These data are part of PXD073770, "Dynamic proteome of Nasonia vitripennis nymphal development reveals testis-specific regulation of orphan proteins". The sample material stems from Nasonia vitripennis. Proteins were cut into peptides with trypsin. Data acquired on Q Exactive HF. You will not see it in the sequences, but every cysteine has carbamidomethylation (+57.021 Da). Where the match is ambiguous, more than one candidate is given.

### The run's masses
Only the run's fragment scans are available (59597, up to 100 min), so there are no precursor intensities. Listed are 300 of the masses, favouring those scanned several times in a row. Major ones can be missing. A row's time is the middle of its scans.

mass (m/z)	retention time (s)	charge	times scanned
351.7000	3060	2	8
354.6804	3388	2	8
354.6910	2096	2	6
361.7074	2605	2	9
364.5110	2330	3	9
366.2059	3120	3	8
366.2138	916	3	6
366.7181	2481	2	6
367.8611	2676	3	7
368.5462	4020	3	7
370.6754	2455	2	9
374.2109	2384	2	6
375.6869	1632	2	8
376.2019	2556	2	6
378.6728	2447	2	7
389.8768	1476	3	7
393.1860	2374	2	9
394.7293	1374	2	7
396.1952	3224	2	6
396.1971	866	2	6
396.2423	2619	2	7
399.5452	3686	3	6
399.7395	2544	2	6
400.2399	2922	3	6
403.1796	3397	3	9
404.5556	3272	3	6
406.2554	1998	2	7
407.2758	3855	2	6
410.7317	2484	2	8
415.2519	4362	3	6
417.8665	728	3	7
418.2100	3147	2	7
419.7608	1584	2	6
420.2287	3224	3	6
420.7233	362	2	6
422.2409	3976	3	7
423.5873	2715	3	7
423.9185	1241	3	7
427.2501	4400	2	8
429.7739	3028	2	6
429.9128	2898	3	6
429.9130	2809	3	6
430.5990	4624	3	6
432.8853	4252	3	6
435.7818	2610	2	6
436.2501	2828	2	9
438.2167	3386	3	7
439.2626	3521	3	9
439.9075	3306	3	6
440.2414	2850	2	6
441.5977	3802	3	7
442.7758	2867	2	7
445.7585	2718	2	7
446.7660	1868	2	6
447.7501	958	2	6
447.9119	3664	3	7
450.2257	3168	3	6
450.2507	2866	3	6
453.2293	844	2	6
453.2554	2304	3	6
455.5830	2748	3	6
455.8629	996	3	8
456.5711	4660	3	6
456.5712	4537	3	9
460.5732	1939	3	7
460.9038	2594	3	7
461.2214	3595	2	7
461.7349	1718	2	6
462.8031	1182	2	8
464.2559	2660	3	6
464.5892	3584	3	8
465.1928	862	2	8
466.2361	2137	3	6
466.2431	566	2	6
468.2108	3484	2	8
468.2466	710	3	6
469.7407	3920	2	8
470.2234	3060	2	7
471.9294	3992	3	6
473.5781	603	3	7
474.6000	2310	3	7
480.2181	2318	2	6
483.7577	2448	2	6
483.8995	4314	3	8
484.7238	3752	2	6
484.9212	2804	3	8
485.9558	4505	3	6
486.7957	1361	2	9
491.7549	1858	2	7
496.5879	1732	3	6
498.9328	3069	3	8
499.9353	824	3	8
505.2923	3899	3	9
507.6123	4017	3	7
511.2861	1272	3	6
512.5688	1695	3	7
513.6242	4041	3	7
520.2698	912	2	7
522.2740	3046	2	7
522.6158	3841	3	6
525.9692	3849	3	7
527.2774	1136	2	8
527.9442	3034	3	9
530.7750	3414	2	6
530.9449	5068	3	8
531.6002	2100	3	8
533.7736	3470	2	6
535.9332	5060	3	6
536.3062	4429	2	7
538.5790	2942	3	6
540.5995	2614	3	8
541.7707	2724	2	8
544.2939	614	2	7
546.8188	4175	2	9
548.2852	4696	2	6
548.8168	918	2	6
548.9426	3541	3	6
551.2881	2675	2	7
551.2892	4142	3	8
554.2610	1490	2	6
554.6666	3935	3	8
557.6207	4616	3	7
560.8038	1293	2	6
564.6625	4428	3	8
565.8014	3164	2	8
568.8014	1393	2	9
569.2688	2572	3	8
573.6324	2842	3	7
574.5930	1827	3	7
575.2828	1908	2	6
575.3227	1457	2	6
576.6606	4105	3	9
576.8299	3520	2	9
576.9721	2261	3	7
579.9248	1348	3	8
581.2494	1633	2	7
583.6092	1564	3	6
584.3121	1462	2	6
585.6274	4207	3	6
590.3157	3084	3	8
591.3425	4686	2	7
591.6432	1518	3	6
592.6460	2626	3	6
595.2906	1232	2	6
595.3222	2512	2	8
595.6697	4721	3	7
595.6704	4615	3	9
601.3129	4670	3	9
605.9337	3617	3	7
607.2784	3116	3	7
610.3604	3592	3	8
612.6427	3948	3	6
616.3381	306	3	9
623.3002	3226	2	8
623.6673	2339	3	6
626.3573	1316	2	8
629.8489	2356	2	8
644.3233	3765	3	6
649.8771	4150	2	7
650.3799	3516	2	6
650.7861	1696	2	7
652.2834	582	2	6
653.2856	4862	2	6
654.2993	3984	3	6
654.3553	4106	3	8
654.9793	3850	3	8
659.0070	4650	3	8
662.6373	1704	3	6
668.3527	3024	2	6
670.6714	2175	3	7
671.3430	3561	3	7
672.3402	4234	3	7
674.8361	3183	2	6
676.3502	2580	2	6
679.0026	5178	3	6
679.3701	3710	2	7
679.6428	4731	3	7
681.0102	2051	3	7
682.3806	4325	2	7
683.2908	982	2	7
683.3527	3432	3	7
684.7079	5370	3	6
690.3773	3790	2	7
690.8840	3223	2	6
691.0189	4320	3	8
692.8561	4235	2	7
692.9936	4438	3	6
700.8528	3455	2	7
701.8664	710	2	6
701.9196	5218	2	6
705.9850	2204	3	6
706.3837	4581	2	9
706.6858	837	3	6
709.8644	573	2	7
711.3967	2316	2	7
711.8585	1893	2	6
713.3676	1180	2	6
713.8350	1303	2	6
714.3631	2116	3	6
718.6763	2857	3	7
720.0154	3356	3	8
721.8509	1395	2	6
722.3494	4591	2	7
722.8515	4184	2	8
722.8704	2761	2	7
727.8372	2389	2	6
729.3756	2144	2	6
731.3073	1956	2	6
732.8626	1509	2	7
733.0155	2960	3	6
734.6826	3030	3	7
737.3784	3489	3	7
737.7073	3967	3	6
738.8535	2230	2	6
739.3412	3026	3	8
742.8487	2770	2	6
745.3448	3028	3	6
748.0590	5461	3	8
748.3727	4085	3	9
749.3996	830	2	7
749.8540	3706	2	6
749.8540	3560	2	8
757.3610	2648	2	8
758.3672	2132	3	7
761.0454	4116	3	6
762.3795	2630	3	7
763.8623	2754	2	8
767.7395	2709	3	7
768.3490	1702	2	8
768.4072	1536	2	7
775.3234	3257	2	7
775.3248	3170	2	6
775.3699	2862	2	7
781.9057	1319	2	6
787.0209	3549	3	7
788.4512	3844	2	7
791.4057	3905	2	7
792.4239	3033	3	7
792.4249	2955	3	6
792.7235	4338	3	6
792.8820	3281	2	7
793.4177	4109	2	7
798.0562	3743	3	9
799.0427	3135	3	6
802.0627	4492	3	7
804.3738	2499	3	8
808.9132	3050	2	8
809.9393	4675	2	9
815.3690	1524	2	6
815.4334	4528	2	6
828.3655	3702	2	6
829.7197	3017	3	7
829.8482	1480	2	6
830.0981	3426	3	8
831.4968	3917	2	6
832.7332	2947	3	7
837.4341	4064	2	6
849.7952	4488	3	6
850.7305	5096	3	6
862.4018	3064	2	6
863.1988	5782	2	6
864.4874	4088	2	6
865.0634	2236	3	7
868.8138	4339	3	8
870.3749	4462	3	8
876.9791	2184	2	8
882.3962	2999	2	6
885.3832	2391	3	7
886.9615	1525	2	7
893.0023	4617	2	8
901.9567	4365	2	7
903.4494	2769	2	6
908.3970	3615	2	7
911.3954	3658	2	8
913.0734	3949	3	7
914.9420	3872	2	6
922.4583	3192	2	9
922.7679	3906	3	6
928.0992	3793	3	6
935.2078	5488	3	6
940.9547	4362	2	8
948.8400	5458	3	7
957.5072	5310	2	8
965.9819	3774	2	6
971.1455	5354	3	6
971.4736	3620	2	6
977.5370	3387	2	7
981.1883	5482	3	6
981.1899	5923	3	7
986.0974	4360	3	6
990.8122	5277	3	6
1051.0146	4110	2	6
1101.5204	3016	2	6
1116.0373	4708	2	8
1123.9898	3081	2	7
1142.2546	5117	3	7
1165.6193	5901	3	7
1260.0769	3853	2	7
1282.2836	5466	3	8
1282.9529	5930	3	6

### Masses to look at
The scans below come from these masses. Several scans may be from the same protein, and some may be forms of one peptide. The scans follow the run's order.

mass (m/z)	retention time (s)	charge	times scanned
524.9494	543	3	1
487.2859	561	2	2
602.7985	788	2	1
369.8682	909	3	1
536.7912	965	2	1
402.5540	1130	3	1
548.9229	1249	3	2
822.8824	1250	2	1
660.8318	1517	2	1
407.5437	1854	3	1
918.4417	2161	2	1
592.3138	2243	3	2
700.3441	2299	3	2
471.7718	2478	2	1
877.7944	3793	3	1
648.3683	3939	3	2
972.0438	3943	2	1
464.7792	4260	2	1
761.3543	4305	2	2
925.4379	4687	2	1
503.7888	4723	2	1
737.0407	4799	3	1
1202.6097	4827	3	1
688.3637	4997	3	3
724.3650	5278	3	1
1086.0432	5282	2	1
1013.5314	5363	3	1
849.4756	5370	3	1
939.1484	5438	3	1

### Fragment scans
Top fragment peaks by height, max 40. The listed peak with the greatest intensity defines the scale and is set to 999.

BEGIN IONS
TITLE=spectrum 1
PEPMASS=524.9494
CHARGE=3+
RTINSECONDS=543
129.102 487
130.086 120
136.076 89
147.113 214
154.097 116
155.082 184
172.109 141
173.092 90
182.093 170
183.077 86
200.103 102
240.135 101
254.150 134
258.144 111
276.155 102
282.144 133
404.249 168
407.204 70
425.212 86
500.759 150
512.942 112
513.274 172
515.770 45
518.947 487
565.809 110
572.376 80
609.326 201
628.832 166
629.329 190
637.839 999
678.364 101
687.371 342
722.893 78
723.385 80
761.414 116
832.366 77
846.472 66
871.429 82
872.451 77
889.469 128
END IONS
First choice: QAVGSLQQNKDKEK
Probability correct: 0.99
Other possibilities: none close
Source protein: 26S proteasome non-ATPase regulatory subunit 4 (100119629, A0A7M7G659)
Ions assigned:
129.10	y1-H2O
130.09	y1-NH3
147.11	y1
172.11	a2
182.09	b2-H2O
183.08	b2-NH3
200.10	b2
258.14	y2-H2O
276.16	y2
282.14	b3-NH3
404.25	y3
425.21	b5-H2O
500.76	y8-NH3++
518.95	p-H2O+++
565.81	y9++
609.33	y10++
628.83	y11-H2O++
629.33	y11-NH3++
637.84	y11++
678.36	y12-H2O++
687.37	y12++
722.89	y13++
761.41	y6
872.45	y7-NH3
889.47	y7

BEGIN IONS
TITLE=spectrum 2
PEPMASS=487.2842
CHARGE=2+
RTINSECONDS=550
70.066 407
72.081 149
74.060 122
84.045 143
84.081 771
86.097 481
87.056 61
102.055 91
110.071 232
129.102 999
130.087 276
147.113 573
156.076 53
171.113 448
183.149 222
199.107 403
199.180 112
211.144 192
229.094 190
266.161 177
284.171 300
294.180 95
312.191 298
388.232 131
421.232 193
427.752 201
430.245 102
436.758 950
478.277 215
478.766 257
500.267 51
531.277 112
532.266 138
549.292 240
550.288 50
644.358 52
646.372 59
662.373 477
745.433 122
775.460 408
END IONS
First choice: TPLIQHHK
Probability correct: 0.99
Other possibilities: none close
Source protein: Drebrin-like protein (100121121, A0A7M7G634)
Ions assigned:
70.07	P immonium
74.06	a1
84.05	Q-NH3 immonium
84.08	K-NH3 immonium
86.10	L/I immonium
110.07	H immonium
129.10	y1-H2O
130.09	y1-NH3
147.11	y1
171.11	a2
183.15	internal-PL-CO
199.11	b2
211.14	internal-PL
266.16	y2-H2O
284.17	y2
294.18	b3-H2O
312.19	b3
388.23	y6++
421.23	y3
436.76	y7++
478.28	p-H2O++
478.77	p-NH3++
531.28	y4-H2O
532.27	y4-NH3
549.29	y4
662.37	y5
775.46	y6

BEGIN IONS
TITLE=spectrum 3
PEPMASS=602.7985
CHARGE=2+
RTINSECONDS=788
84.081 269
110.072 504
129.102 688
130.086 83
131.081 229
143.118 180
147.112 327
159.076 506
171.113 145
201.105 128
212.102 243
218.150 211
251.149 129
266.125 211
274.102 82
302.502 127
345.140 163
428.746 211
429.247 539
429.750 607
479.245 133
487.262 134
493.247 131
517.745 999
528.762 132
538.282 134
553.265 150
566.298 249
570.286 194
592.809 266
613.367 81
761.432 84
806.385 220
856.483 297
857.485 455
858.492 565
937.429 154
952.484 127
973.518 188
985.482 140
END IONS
First choice: VAPMEDAKESK
Probability correct: 0.99
Other possibilities: none close
Source protein: NADP-dependent oxidoreductase domain-containing protein (A0A7M7GH43)
Ions assigned:
84.08	K-NH3 immonium
129.10	y1-H2O
130.09	y1-NH3
143.12	a2
147.11	y1
171.11	b2
517.75	y9++
553.27	y10++
806.39	y7
937.43	y8

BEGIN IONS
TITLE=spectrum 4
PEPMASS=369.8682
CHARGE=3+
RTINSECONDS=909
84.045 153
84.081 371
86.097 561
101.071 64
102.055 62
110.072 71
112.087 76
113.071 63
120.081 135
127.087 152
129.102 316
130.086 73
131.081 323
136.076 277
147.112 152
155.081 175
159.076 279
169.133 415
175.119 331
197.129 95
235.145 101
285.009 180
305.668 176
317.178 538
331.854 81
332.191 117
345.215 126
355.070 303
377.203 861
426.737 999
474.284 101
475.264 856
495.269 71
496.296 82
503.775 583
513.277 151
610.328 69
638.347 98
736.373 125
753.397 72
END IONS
First choice: TGPVGTTYRR
Probability correct: 0.99
Other possibilities: none close
Source protein: Drebrin-like protein (100121121, A0A7M7G634)
Ions assigned:
112.09	R-NH3 immonium
127.09	internal-GP-CO
131.08	a2
136.08	Y immonium
155.08	internal-GP
159.08	b2
169.13	internal-PV-CO
175.12	y1
197.13	internal-PV
317.18	y8+++
377.20	y6++
426.74	y7++
475.26	y8++
503.78	y9++
736.37	y6-NH3
753.40	y6

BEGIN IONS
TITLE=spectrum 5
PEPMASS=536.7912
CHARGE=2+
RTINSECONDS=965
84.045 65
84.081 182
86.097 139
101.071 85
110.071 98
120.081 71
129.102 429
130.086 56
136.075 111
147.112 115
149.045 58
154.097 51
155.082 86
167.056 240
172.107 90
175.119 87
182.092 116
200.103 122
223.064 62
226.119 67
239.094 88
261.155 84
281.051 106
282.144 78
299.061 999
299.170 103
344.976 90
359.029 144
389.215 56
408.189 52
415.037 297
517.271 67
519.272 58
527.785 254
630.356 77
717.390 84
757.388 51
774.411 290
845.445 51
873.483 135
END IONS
Relative to scan 1, this peptide measures about 500.26 Da lighter. Shared peaks include scan 1's b2 and y1. Moved by the same mass: scan 1's y6 to 261.16 (y2 here), y7 to 389.22 (y3 here).
First choice: QAVGSLQQNK
Probability correct: 0.99
Other possibilities: none close
Source protein: 26S proteasome non-ATPase regulatory subunit 4 (100119629, A0A7M7G659)
Ions assigned:
84.05	Q-NH3 immonium
84.08	K-NH3 immonium
86.10	L/I immonium
101.07	a1
129.10	y1-H2O
130.09	y1-NH3
147.11	y1
172.11	a2
182.09	b2-H2O
200.10	b2
261.16	y2
282.14	b3-NH3
299.17	b3
389.22	y3
517.27	y4
527.79	p-H2O++
630.36	y5
717.39	y6
757.39	y7-NH3
774.41	y7
873.48	y8

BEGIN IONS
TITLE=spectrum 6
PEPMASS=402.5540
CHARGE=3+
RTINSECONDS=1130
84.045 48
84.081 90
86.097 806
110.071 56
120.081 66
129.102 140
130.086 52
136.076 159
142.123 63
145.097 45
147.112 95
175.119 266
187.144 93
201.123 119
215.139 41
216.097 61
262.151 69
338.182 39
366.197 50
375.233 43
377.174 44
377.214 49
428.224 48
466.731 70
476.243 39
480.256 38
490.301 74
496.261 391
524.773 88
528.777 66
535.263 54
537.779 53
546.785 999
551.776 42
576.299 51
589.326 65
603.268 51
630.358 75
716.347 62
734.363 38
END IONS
First choice: ITTREDITTR
Probability correct: 0.99
Other possibilities: none close
Source protein: Drebrin-like protein (100121121, A0A7M7G634)
Ions assigned:
84.05	E-H2O immonium
86.10	L/I immonium
175.12	y1
187.14	a2
215.14	b2
377.21	y3
490.30	y4
496.26	y8++
537.78	y9-H2O++
546.79	y9++
716.35	b6
734.36	y6

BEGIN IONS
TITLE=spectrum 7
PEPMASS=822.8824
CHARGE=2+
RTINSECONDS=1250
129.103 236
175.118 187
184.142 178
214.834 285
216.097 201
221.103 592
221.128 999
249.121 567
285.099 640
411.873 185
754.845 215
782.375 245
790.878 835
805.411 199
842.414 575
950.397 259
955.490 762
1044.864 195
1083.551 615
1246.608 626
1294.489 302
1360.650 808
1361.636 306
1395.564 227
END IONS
First choice: M[Oxidation]HNYQLSESNHLR
Probability correct: 0.99
Other possibilities: none close
Source protein: RRM domain-containing protein (A0A7M7H7S5)
Ions assigned:
175.12	y1
221.10	b2-CH4SO
285.10	b2
790.88	p-CH4SO++
842.41	y7
955.49	y8
1083.55	y9
1246.61	y10
1360.65	y11

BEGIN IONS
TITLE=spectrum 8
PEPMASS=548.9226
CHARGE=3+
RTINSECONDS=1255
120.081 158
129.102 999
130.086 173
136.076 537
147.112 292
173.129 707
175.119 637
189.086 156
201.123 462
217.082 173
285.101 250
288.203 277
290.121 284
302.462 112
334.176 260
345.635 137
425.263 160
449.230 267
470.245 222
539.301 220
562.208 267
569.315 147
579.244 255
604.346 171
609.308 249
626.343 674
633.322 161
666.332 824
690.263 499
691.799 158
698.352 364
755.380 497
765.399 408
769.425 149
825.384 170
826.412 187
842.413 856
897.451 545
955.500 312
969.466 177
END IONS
The same neutral mass as scan 7, at another charge and at about the same time. Shared peaks include scan 7's b2, y1, y7 and y8.
First choice: M[Oxidation]HNYQLSESNHLR
Probability correct: 0.99
Other possibilities: none close
Source protein: RRM domain-containing protein (A0A7M7H7S5)
Ions assigned:
136.08	Y immonium
173.13	internal-LS-CO
175.12	y1
189.09	internal-SE-CO
201.12	internal-LS
217.08	internal-SE
285.10	b2
288.20	y2
345.64	b5++
425.26	y3
539.30	y4
562.21	b4
609.31	y5-NH3
626.34	y5
690.26	b5
755.38	y6
825.38	y7-NH3
842.41	y7
955.50	y8

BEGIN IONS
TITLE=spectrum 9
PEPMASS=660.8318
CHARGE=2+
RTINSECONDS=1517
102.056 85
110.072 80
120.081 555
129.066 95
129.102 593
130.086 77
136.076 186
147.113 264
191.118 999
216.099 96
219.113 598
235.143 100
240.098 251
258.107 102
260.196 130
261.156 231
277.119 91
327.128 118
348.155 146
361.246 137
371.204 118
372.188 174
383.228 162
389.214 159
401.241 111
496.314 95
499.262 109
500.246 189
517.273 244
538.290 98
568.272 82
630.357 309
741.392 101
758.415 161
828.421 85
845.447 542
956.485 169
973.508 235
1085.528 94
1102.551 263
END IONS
First choice: AFEQSQLQQNK
Probability correct: 0.99
Other possibilities: none close
Source protein: Drebrin-like protein (100121121, A0A7M7G634)
Ions assigned:
102.06	E immonium
120.08	F immonium
129.10	y1-H2O
130.09	y1-NH3
147.11	y1
191.12	a2
216.10	internal-QS
219.11	b2
240.10	internal-EQ-H2O
258.11	internal-EQ
261.16	y2
277.12	internal-FE
348.16	b3
371.20	y3-H2O
372.19	y3-NH3
389.21	y3
499.26	y4-H2O
500.25	y4-NH3
517.27	y4
630.36	y5
741.39	y6-NH3
758.42	y6
828.42	y7-NH3
845.45	y7
956.49	y8-NH3
973.51	y8
1085.53	y9-NH3
1102.55	y9

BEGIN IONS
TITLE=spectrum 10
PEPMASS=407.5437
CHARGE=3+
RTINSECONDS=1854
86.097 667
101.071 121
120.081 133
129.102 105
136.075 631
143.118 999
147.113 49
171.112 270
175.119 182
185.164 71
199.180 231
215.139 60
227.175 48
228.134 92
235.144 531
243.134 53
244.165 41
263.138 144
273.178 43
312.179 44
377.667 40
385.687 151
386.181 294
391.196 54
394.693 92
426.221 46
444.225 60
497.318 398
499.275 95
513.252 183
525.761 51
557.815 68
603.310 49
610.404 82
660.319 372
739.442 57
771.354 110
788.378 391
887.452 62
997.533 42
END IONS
First choice: AVYVQFSNHR
Probability correct: 0.99
Other possibilities: none close
Source protein: RRM domain-containing protein (A0A7M7H7S5)
Ions assigned:
101.07	Q immonium
120.08	F immonium
136.08	Y immonium
143.12	a2
171.11	b2
175.12	y1
228.13	internal-VQ
235.14	internal-VY-CO
263.14	internal-VY
312.18	y2
385.69	y6-H2O++
386.18	y6-NH3++
391.20	internal-YVQ
394.69	y6++
426.22	y3
444.23	y7++
513.25	y4
525.76	y8++
660.32	y5
771.35	y6-NH3
788.38	y6
887.45	y7

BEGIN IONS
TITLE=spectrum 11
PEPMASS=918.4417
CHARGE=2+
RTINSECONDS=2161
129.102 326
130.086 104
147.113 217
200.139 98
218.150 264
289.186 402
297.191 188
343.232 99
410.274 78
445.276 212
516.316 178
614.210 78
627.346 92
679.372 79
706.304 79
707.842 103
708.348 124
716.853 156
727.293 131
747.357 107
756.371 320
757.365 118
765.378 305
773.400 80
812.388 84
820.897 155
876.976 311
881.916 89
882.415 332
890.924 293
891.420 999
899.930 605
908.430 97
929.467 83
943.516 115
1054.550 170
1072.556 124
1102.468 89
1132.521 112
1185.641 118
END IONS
First choice: unknown

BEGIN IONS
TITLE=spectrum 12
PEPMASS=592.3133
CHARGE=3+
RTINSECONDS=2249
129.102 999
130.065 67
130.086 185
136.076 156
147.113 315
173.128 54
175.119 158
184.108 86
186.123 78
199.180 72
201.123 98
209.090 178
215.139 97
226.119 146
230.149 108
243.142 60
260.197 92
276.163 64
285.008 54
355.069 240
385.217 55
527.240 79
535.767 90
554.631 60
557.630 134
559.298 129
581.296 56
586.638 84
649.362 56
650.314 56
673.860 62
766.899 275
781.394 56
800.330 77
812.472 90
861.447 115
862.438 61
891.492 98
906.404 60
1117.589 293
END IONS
First choice: NKGETKPEEIQNFIK
Probability correct: 0.99
Other possibilities: none close
Source protein: Luciferin 4-monooxygenase (A0A7M7IRQ6)
Ions assigned:
129.10	y1-H2O
130.09	y1-NH3
147.11	y1
226.12	b2-NH3
243.14	b2
260.20	y2
559.30	y9++
586.64	p-NH3+++
649.36	y5
673.86	y11++
766.90	y13++
891.49	y7
1117.59	y9

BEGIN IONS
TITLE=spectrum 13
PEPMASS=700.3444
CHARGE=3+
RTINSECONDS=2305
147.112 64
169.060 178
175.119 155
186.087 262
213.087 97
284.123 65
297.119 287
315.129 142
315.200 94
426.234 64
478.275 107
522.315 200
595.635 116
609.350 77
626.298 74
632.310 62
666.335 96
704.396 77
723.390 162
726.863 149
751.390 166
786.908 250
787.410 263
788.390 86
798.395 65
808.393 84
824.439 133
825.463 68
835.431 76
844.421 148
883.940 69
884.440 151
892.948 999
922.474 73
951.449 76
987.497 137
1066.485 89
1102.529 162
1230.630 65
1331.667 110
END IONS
First choice: EGQPDAGLTKDYTNSPLHR
Probability correct: 0.99
Other possibilities: none close
Source protein: RRM domain-containing protein (A0A7M7H7S5)
Ions assigned:
169.06	b2-H2O
175.12	y1
186.09	internal-GQ
213.09	internal-PD
284.12	internal-PDA
297.12	b3-H2O
315.13	b3
522.32	y4
595.64	y16+++
609.35	y5
666.34	y11++
723.39	y6
751.39	y13++
786.91	y14++
787.41	y14++ M+1
824.44	y7
844.42	y15++
883.94	y16-H2O++
884.44	y16-NH3++
892.95	y16++
987.50	y8
1102.53	y9
1230.63	y10
1331.67	y11

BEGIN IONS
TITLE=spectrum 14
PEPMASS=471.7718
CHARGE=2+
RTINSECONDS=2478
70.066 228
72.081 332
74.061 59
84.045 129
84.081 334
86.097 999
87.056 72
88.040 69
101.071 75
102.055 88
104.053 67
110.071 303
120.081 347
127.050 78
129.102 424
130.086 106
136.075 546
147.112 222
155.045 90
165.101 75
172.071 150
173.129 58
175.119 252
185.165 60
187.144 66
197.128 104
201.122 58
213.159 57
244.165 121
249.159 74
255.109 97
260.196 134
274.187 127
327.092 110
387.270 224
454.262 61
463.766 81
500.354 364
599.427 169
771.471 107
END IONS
First choice: GNGDVLIVR
Probability correct: 0.99
Other possibilities: none close
Source protein: Nuclear pore complex protein Nup88 (A0A7M7LJU5)
Ions assigned:
72.08	V immonium
86.10	L/I immonium
87.06	N immonium
88.04	D immonium
155.05	b2-NH3
172.07	b2
175.12	y1
185.17	internal-VL-CO
213.16	internal-VL
274.19	y2
327.09	b4-NH3
387.27	y3
500.35	y4
599.43	y5
771.47	y7

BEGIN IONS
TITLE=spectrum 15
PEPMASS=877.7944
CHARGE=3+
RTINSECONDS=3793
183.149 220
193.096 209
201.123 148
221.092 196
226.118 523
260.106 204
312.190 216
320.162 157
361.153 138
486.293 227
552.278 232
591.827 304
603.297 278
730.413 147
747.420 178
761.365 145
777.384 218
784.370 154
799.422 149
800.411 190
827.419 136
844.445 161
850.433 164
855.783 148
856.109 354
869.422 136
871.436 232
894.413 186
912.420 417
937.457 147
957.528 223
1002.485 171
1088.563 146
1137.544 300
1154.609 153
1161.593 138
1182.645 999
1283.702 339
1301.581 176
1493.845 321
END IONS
First choice: MQTPPQTQPQPITPQIQNDIQVK picked at isotope +1
Probability correct: 0.90
Other possibilities: none close
Source protein: Drebrin-like protein (100121121, A0A7M7G634)
Ions assigned:
226.12	internal-PQ
260.11	b2
312.19	internal-PIT
361.15	b3
552.28	internal-PPQTQ
591.83	y10++
747.42	y13++
784.37	b7
827.42	y7-NH3
844.45	y7
894.41	b8-H2O
912.42	b8
957.53	y8
1137.54	b10
1182.65	y10
1283.70	y11
1493.85	y13

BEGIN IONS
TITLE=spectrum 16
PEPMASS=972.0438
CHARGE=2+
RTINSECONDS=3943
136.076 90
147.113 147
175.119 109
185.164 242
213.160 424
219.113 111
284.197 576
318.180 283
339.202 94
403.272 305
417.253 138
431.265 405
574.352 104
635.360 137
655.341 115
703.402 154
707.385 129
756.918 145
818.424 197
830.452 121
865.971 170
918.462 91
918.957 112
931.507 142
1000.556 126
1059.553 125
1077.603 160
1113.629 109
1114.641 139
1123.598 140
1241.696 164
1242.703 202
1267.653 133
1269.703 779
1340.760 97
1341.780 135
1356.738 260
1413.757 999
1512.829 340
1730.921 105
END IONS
First choice: IVAFVGSPIQIDEKEAVK
Probability correct: 0.99
Other possibilities: none close
Source protein: 26S proteasome non-ATPase regulatory subunit 4 (100119629, A0A7M7G659)
Ions assigned:
147.11	y1
185.16	a2
213.16	b2
219.11	internal-AF
284.20	b3
318.18	internal-VAF
339.20	internal-PIQ
403.27	a4
417.25	internal-VAFV
431.27	b4
574.35	y5
635.36	y11++
703.40	y6
707.39	y13++
756.92	y14++
818.42	y7
830.45	y15++
865.97	y16++
931.51	y8
1269.70	y11
1356.74	y12
1413.76	y13
1512.83	y14
1730.92	y16

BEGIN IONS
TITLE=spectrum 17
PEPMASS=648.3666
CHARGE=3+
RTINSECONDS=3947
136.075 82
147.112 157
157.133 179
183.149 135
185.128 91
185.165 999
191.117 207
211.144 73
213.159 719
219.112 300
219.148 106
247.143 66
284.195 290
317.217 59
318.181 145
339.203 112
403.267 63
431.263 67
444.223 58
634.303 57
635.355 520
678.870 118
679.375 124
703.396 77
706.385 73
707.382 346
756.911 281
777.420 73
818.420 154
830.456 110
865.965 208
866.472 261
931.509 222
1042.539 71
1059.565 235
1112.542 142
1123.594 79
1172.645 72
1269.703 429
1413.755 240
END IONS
The same neutral mass as scan 16, in a different charge state and at about the same time. Shared peaks include scan 16's y8, y11, y11++, y13, y13++, y14++, y15++ and y16++.
First choice: IVAFVGSPIQIDEKEAVK
Probability correct: 0.99
Other possibilities: none close
Source protein: 26S proteasome non-ATPase regulatory subunit 4 (100119629, A0A7M7G659)
Ions assigned:
147.11	y1
183.15	internal-PI-CO
185.17	a2
191.12	internal-AF-CO
211.14	internal-PI
213.16	b2
219.11	internal-AF
219.15	internal-FV-CO
247.14	internal-FV
284.20	b3
317.22	y3
318.18	internal-VAF
339.20	internal-PIQ
403.27	a4
431.26	b4
635.36	y11++
678.87	y12++
679.38	y12++ M+1
703.40	y6
707.38	y13++
756.91	y14++
818.42	y7
830.46	y15++
865.97	y16++
866.47	y16++ M+1
931.51	y8
1042.54	y9-NH3
1059.57	y9
1172.65	y10
1269.70	y11
1413.76	y13

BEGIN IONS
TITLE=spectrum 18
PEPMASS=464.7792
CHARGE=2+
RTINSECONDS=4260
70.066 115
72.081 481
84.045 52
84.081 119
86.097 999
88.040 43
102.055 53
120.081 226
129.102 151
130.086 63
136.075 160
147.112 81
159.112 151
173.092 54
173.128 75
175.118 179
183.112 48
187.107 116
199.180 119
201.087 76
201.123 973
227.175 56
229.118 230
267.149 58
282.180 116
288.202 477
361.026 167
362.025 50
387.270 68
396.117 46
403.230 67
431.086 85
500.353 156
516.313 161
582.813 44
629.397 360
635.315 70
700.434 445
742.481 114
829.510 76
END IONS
First choice: DIAELIVR
Probability correct: 0.98
Other possibilities: none close
Source protein: Nuclear pore complex protein Nup88 (A0A7M7LJU5)
Ions assigned:
72.08	V immonium
84.05	E-H2O immonium
86.10	L/I immonium
88.04	a1
102.06	E immonium
173.09	internal-AE-CO
175.12	y1
199.18	internal-LI-CO
201.09	internal-AE
201.12	a2
227.18	internal-LI
229.12	b2
387.27	y3
500.35	y4
629.40	y5
700.43	y6
Probably mixed in: VSILLDIR, charge 2, m/z 464.79; its peaks: b2 187.11, y2 288.20, y3 403.23, y4 516.31, y6 742.48, y7 829.51

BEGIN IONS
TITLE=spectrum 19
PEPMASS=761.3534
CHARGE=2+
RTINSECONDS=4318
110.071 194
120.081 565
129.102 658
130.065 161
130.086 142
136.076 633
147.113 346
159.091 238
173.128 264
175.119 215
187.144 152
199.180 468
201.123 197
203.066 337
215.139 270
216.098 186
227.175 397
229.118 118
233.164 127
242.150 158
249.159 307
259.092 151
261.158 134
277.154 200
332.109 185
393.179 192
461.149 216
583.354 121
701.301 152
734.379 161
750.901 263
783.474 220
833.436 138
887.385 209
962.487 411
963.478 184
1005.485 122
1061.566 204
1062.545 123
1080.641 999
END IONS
First choice: SDEEVEVDLIMDK
Probability correct: 0.99
Other possibilities: none close
Source protein: Drebrin-like protein (100121121, A0A7M7G634)
Ions assigned:
129.10	y1-H2O
130.09	y1-NH3
147.11	y1
203.07	b2
332.11	b3
393.18	y3
461.15	b4
734.38	y6
833.44	y7
962.49	y8
1061.57	y9

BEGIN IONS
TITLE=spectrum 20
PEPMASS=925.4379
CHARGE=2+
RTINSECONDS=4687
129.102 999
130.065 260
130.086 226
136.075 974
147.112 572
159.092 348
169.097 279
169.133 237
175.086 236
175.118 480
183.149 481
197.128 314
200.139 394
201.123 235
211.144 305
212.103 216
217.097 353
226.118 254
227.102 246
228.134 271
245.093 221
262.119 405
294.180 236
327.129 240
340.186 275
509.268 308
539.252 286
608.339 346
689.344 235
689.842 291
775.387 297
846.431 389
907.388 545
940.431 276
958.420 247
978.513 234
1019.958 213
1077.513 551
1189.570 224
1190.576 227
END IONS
First choice: unidentified

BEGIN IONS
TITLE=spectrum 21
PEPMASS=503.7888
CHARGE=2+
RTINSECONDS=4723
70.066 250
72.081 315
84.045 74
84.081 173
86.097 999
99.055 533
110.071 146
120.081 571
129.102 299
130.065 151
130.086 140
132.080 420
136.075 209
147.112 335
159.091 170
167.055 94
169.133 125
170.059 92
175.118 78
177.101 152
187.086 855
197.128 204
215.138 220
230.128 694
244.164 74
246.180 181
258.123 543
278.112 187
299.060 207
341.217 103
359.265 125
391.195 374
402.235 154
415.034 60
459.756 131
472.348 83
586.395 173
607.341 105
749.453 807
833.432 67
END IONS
First choice: AWYNLLVK
Probability correct: 0.99
Other possibilities: none close
Source protein: Aldehyde dehydrogenase domain-containing protein (100117954, A0A7M7TBB3)
Ions assigned:
72.08	V immonium
84.08	K-NH3 immonium
86.10	L/I immonium
129.10	y1-H2O
130.09	y1-NH3
136.08	Y immonium
147.11	y1
159.09	W immonium
230.13	a2
246.18	y2
258.12	b2
278.11	internal-YN
341.22	internal-NLL
359.27	y3
391.20	internal-YNL
459.76	y7-NH3++
472.35	y4
586.40	y5
749.45	y6

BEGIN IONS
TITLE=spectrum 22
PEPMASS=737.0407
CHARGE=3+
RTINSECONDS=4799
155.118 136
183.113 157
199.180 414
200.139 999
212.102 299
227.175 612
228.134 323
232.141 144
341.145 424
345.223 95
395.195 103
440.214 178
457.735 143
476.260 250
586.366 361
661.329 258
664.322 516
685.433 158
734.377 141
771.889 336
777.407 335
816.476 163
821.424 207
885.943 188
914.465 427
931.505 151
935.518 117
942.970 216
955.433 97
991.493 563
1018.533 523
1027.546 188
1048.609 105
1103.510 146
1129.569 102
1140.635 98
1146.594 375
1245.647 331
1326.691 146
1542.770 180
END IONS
First choice: NIPNEVSEGEIIHLGMPFGR
Probability correct: 0.99
Other possibilities: none close
Source protein: RRM domain-containing protein (A0A7M7H7S5)
Ions assigned:
199.18	internal-II-CO
200.14	a2
212.10	internal-PN
227.18	internal-II
228.13	b2
232.14	y2
341.15	internal-PNE
440.21	internal-PNEV
457.74	y8++
476.26	y4
661.33	y18+++
664.32	y6
771.89	y14++
777.41	y7
821.42	y15++
885.94	y16++
914.47	y8
942.97	y17++
991.49	y18++
1027.55	y9
1140.64	y10
1326.69	y12
1542.77	y14

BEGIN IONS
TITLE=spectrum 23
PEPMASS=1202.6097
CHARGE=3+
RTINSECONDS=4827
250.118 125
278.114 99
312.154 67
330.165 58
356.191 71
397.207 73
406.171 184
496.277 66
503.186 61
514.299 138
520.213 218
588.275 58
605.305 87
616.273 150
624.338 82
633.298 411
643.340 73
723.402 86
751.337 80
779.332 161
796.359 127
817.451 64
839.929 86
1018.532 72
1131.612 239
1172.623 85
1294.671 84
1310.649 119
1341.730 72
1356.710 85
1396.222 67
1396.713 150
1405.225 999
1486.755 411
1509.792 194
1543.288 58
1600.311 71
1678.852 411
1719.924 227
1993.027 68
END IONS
First choice: NYQNIYPPSATLHLSNIPATVSEEEIKEAFTK picked at isotope +1
Probability correct: 0.90
Other possibilities: none close
Source protein: RRM domain-containing protein (A0A7M7H7S5)
Ions assigned:
250.12	a2
278.11	b2
356.19	internal-QNI
406.17	b3
503.19	b4-NH3
520.21	b4
605.31	a5
616.27	b5-NH3
633.30	b5
723.40	y6
779.33	b6-NH3
796.36	b6
839.93	y15++
1310.65	y11
1356.71	y25++
1396.22	y26-H2O++
1396.71	y26-NH3++
1405.23	y26++
1486.76	y27++
1543.29	y28++
1600.31	y29++
1678.85	y15
1993.03	y18

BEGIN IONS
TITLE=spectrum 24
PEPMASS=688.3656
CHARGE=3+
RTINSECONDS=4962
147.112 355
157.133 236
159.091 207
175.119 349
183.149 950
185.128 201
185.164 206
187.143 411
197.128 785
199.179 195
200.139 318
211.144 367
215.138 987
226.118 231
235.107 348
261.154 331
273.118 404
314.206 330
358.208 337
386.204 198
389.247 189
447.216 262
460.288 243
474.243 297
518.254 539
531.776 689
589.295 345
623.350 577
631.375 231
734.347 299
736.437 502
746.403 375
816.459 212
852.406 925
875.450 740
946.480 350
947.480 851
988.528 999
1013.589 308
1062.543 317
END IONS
First choice: unassigned

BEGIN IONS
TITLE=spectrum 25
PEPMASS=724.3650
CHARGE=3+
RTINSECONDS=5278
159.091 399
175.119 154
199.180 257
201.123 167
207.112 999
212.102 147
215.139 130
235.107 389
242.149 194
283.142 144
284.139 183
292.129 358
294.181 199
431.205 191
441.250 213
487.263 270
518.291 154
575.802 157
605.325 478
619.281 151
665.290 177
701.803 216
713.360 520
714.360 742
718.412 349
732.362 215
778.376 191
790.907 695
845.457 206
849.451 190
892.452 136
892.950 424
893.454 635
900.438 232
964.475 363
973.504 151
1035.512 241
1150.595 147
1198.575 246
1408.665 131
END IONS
First choice: NGTFQALIQYADMLSAQTAK
Probability correct: 0.99
Other possibilities: none close
Source protein: RRM domain-containing protein (A0A7M7H7S5)
Ions assigned:
201.12	y2-NH3
518.29	y5
605.33	y6
619.28	b6
714.36	b7-H2O
718.41	y7
732.36	b7
845.46	b8
849.45	y8
964.48	y9
973.50	b9
1035.51	y10
1198.58	y11

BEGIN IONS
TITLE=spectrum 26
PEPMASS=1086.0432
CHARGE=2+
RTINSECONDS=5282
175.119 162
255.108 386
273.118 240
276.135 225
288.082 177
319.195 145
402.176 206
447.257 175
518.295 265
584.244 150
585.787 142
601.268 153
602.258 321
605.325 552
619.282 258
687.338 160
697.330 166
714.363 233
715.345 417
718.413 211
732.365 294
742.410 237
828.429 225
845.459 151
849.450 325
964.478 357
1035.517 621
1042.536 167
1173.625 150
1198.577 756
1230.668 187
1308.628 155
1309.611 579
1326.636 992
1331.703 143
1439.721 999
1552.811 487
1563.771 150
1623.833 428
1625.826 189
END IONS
Same neutral mass as scan 25, in a different charge state and at about the same time. Recurring here: that scan's b8, y5, y6, y7, y8, y9, y10 and y11.
First choice: NGTFQALIQYADMLSAQTAK
Probability correct: 0.99
Other possibilities: none close
Source protein: RRM domain-containing protein (A0A7M7H7S5)
Ions assigned:
255.11	b3-H2O
273.12	b3
276.14	internal-FQ
319.20	y3
402.18	b4-H2O
447.26	y4
518.30	y5
601.27	b6-H2O
602.26	b6-NH3
605.33	y6
619.28	b6
714.36	b7-H2O
715.35	b7-NH3
718.41	y7
732.37	b7
828.43	b8-NH3
845.46	b8
849.45	y8
964.48	y9
1035.52	y10
1198.58	y11
1308.63	y12-H2O
1309.61	y12-NH3
1326.64	y12
1439.72	y13
1552.81	y14
1623.83	y15

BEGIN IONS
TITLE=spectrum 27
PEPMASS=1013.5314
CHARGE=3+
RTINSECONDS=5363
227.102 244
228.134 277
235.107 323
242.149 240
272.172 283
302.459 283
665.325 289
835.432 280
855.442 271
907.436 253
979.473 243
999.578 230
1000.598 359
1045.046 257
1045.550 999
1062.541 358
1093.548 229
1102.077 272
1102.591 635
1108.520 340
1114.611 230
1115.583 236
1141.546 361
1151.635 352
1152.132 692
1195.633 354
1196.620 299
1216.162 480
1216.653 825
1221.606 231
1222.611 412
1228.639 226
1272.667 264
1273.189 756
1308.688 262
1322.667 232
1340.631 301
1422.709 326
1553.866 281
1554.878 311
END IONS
First choice: LSLELGGNAPYIVFDTADVNLAVTGAMASK picked at isotope +1
Probability correct: 0.60
Other possibilities: something unlisted, probability 0.40
Source protein: Aldehyde dehydrogenase domain-containing protein (100117954, A0A7M7TBB3), if the peptide is right
Ions assigned:
665.33	y7
835.43	y9
855.44	b9
1045.55	y11-NH3
1062.54	y11
1115.58	b11
1228.64	b12

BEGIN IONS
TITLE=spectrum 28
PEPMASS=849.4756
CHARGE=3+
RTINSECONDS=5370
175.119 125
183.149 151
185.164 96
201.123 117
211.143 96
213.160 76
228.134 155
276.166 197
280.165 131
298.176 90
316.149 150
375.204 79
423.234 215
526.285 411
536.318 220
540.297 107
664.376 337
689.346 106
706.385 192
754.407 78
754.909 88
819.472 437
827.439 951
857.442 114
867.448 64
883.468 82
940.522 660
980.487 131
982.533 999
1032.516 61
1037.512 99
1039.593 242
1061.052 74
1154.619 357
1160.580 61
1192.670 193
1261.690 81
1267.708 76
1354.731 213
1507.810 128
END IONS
First choice: VIVEHQIYPISLDVLYQIFTR
Probability correct: 0.99
Other possibilities: none close
Source protein: RRM domain-containing protein (A0A7M7H7S5)
Ions assigned:
175.12	y1
183.15	internal-PI-CO
185.16	a2
201.12	internal-IS
211.14	internal-PI
213.16	b2
276.17	y2
280.17	internal-PIS-H2O
298.18	internal-PIS
316.15	internal-SLD
423.23	y3
526.29	internal-PISLD
536.32	y4
540.30	b9++
664.38	y5
706.39	b6
754.41	b13++
754.91	b13++ M+1
819.47	b7
827.44	y6
940.52	y7
982.53	b8
1039.59	y8
1154.62	y9
1192.67	b10
1261.69	b11-H2O
1267.71	y10
1354.73	y11
1507.81	b13

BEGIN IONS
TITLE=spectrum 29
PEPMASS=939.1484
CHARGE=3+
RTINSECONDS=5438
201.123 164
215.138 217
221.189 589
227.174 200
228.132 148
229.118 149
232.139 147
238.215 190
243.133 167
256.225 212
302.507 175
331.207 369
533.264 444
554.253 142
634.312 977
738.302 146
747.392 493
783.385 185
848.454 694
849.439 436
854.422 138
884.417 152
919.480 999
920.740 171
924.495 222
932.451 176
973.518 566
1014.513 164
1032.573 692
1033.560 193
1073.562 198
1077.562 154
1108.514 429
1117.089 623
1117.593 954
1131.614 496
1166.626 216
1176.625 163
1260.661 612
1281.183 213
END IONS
First choice: SNPENNVGLMTLANVEVLATLTSDVGR picked at isotope +1
Probability correct: 0.70
Other possibilities: SNPENN[Deamidated]VGLMTLANVEVLATLTSDVGR, probability 0.05; something unlisted, probability 0.25
Deamidation and a 13C precursor both add about 1 Da.
Source protein: 26S proteasome non-ATPase regulatory subunit 4 (100119629, A0A7M7G659), if the peptide is right
Ions assigned (first sequence):
201.12	internal-VE-CO
215.14	internal-TL
229.12	internal-VE
232.14	y2
331.21	y3
533.26	y5
554.25	internal-PENNV
634.31	y6
738.30	b7-NH3
747.39	y7
848.45	y8
919.48	y9
1032.57	y10
1260.66	y12

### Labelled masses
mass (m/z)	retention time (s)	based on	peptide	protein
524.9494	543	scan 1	QAVGSLQQNKDKEK	26S proteasome non-ATPase regulatory subunit 4 (A0A7M7G659)
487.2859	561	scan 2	TPLIQHHK	Drebrin-like protein (A0A7M7G634)
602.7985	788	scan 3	VAPMEDAKESK	NADP-dependent oxidoreductase domain-containing protein (A0A7M7GH43)
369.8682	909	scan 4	TGPVGTTYRR	Drebrin-like protein (A0A7M7G634)
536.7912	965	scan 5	QAVGSLQQNK	26S proteasome non-ATPase regulatory subunit 4 (A0A7M7G659)
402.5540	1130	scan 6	ITTREDITTR	Drebrin-like protein (A0A7M7G634)
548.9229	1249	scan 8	M[Oxidation]HNYQLSESNHLR	RRM domain-containing protein (A0A7M7H7S5)
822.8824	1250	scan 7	M[Oxidation]HNYQLSESNHLR	RRM domain-containing protein (A0A7M7H7S5)
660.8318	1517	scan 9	AFEQSQLQQNK	Drebrin-like protein (A0A7M7G634)
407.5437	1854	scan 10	AVYVQFSNHR	RRM domain-containing protein (A0A7M7H7S5)
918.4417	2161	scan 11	unassigned	-
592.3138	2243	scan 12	NKGETKPEEIQNFIK	Luciferin 4-monooxygenase (A0A7M7IRQ6)
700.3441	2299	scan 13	EGQPDAGLTKDYTNSPLHR	RRM domain-containing protein (A0A7M7H7S5)
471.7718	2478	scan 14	GNGDVLIVR	Nuclear pore complex protein Nup88 (A0A7M7LJU5)
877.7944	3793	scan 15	MQTPPQTQPQPITPQIQNDIQVK picked at isotope +1	Drebrin-like protein (A0A7M7G634)
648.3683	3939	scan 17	IVAFVGSPIQIDEKEAVK	26S proteasome non-ATPase regulatory subunit 4 (A0A7M7G659)
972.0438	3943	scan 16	IVAFVGSPIQIDEKEAVK	26S proteasome non-ATPase regulatory subunit 4 (A0A7M7G659)
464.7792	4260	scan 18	DIAELIVR	Nuclear pore complex protein Nup88 (A0A7M7LJU5)
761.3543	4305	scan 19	SDEEVEVDLIMDK	Drebrin-like protein (A0A7M7G634)
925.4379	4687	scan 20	unassigned	-
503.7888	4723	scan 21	AWYNLLVK	Aldehyde dehydrogenase domain-containing protein (A0A7M7TBB3)
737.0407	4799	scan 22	NIPNEVSEGEIIHLGMPFGR	RRM domain-containing protein (A0A7M7H7S5)
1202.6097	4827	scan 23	NYQNIYPPSATLHLSNIPATVSEEEIKEAFTK picked at isotope +1	RRM domain-containing protein (A0A7M7H7S5)
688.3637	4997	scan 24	unassigned	-
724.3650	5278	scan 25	NGTFQALIQYADMLSAQTAK	RRM domain-containing protein (A0A7M7H7S5)
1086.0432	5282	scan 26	NGTFQALIQYADMLSAQTAK	RRM domain-containing protein (A0A7M7H7S5)
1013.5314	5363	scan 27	LSLELGGNAPYIVFDTADVNLAVTGAMASK picked at isotope +1 (uncertain)	Aldehyde dehydrogenase domain-containing protein (A0A7M7TBB3), if the peptide is right
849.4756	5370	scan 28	VIVEHQIYPISLDVLYQIFTR	RRM domain-containing protein (A0A7M7H7S5)
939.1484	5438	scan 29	SNPENNVGLMTLANVEVLATLTSDVGR picked at isotope +1 (uncertain)	26S proteasome non-ATPase regulatory subunit 4 (A0A7M7G659), if the peptide is right

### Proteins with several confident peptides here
- Scans 1, 5, 16 and 17: 3 peptides of 26S proteasome non-ATPase regulatory subunit 4 (100119629, A0A7M7G659). These scans cover residues 108-125 and 358-371 of its 383 residues. Scan 29 may belong here too.
- Scans 2, 4, 6, 9, 15 and 19: 6 peptides of Drebrin-like protein (100121121, A0A7M7G634). These scans cover residues 119-131, 153-162, 222-231, 304-311, 321-331 and 405-427 of its 542 residues.
- Scans 7, 8, 10, 13, 22, 23, 25, 26 and 28: 7 peptides of RRM domain-containing protein (A0A7M7H7S5). These scans cover residues 81-100, 141-150, 201-221, 234-253, 476-494, 502-533 and 568-580 of its 588 residues.
- Scans 14 and 18: 2 peptides of Nuclear pore complex protein Nup88 (A0A7M7LJU5). These scans cover residues 242-250 and 681-688 of its 698 residues.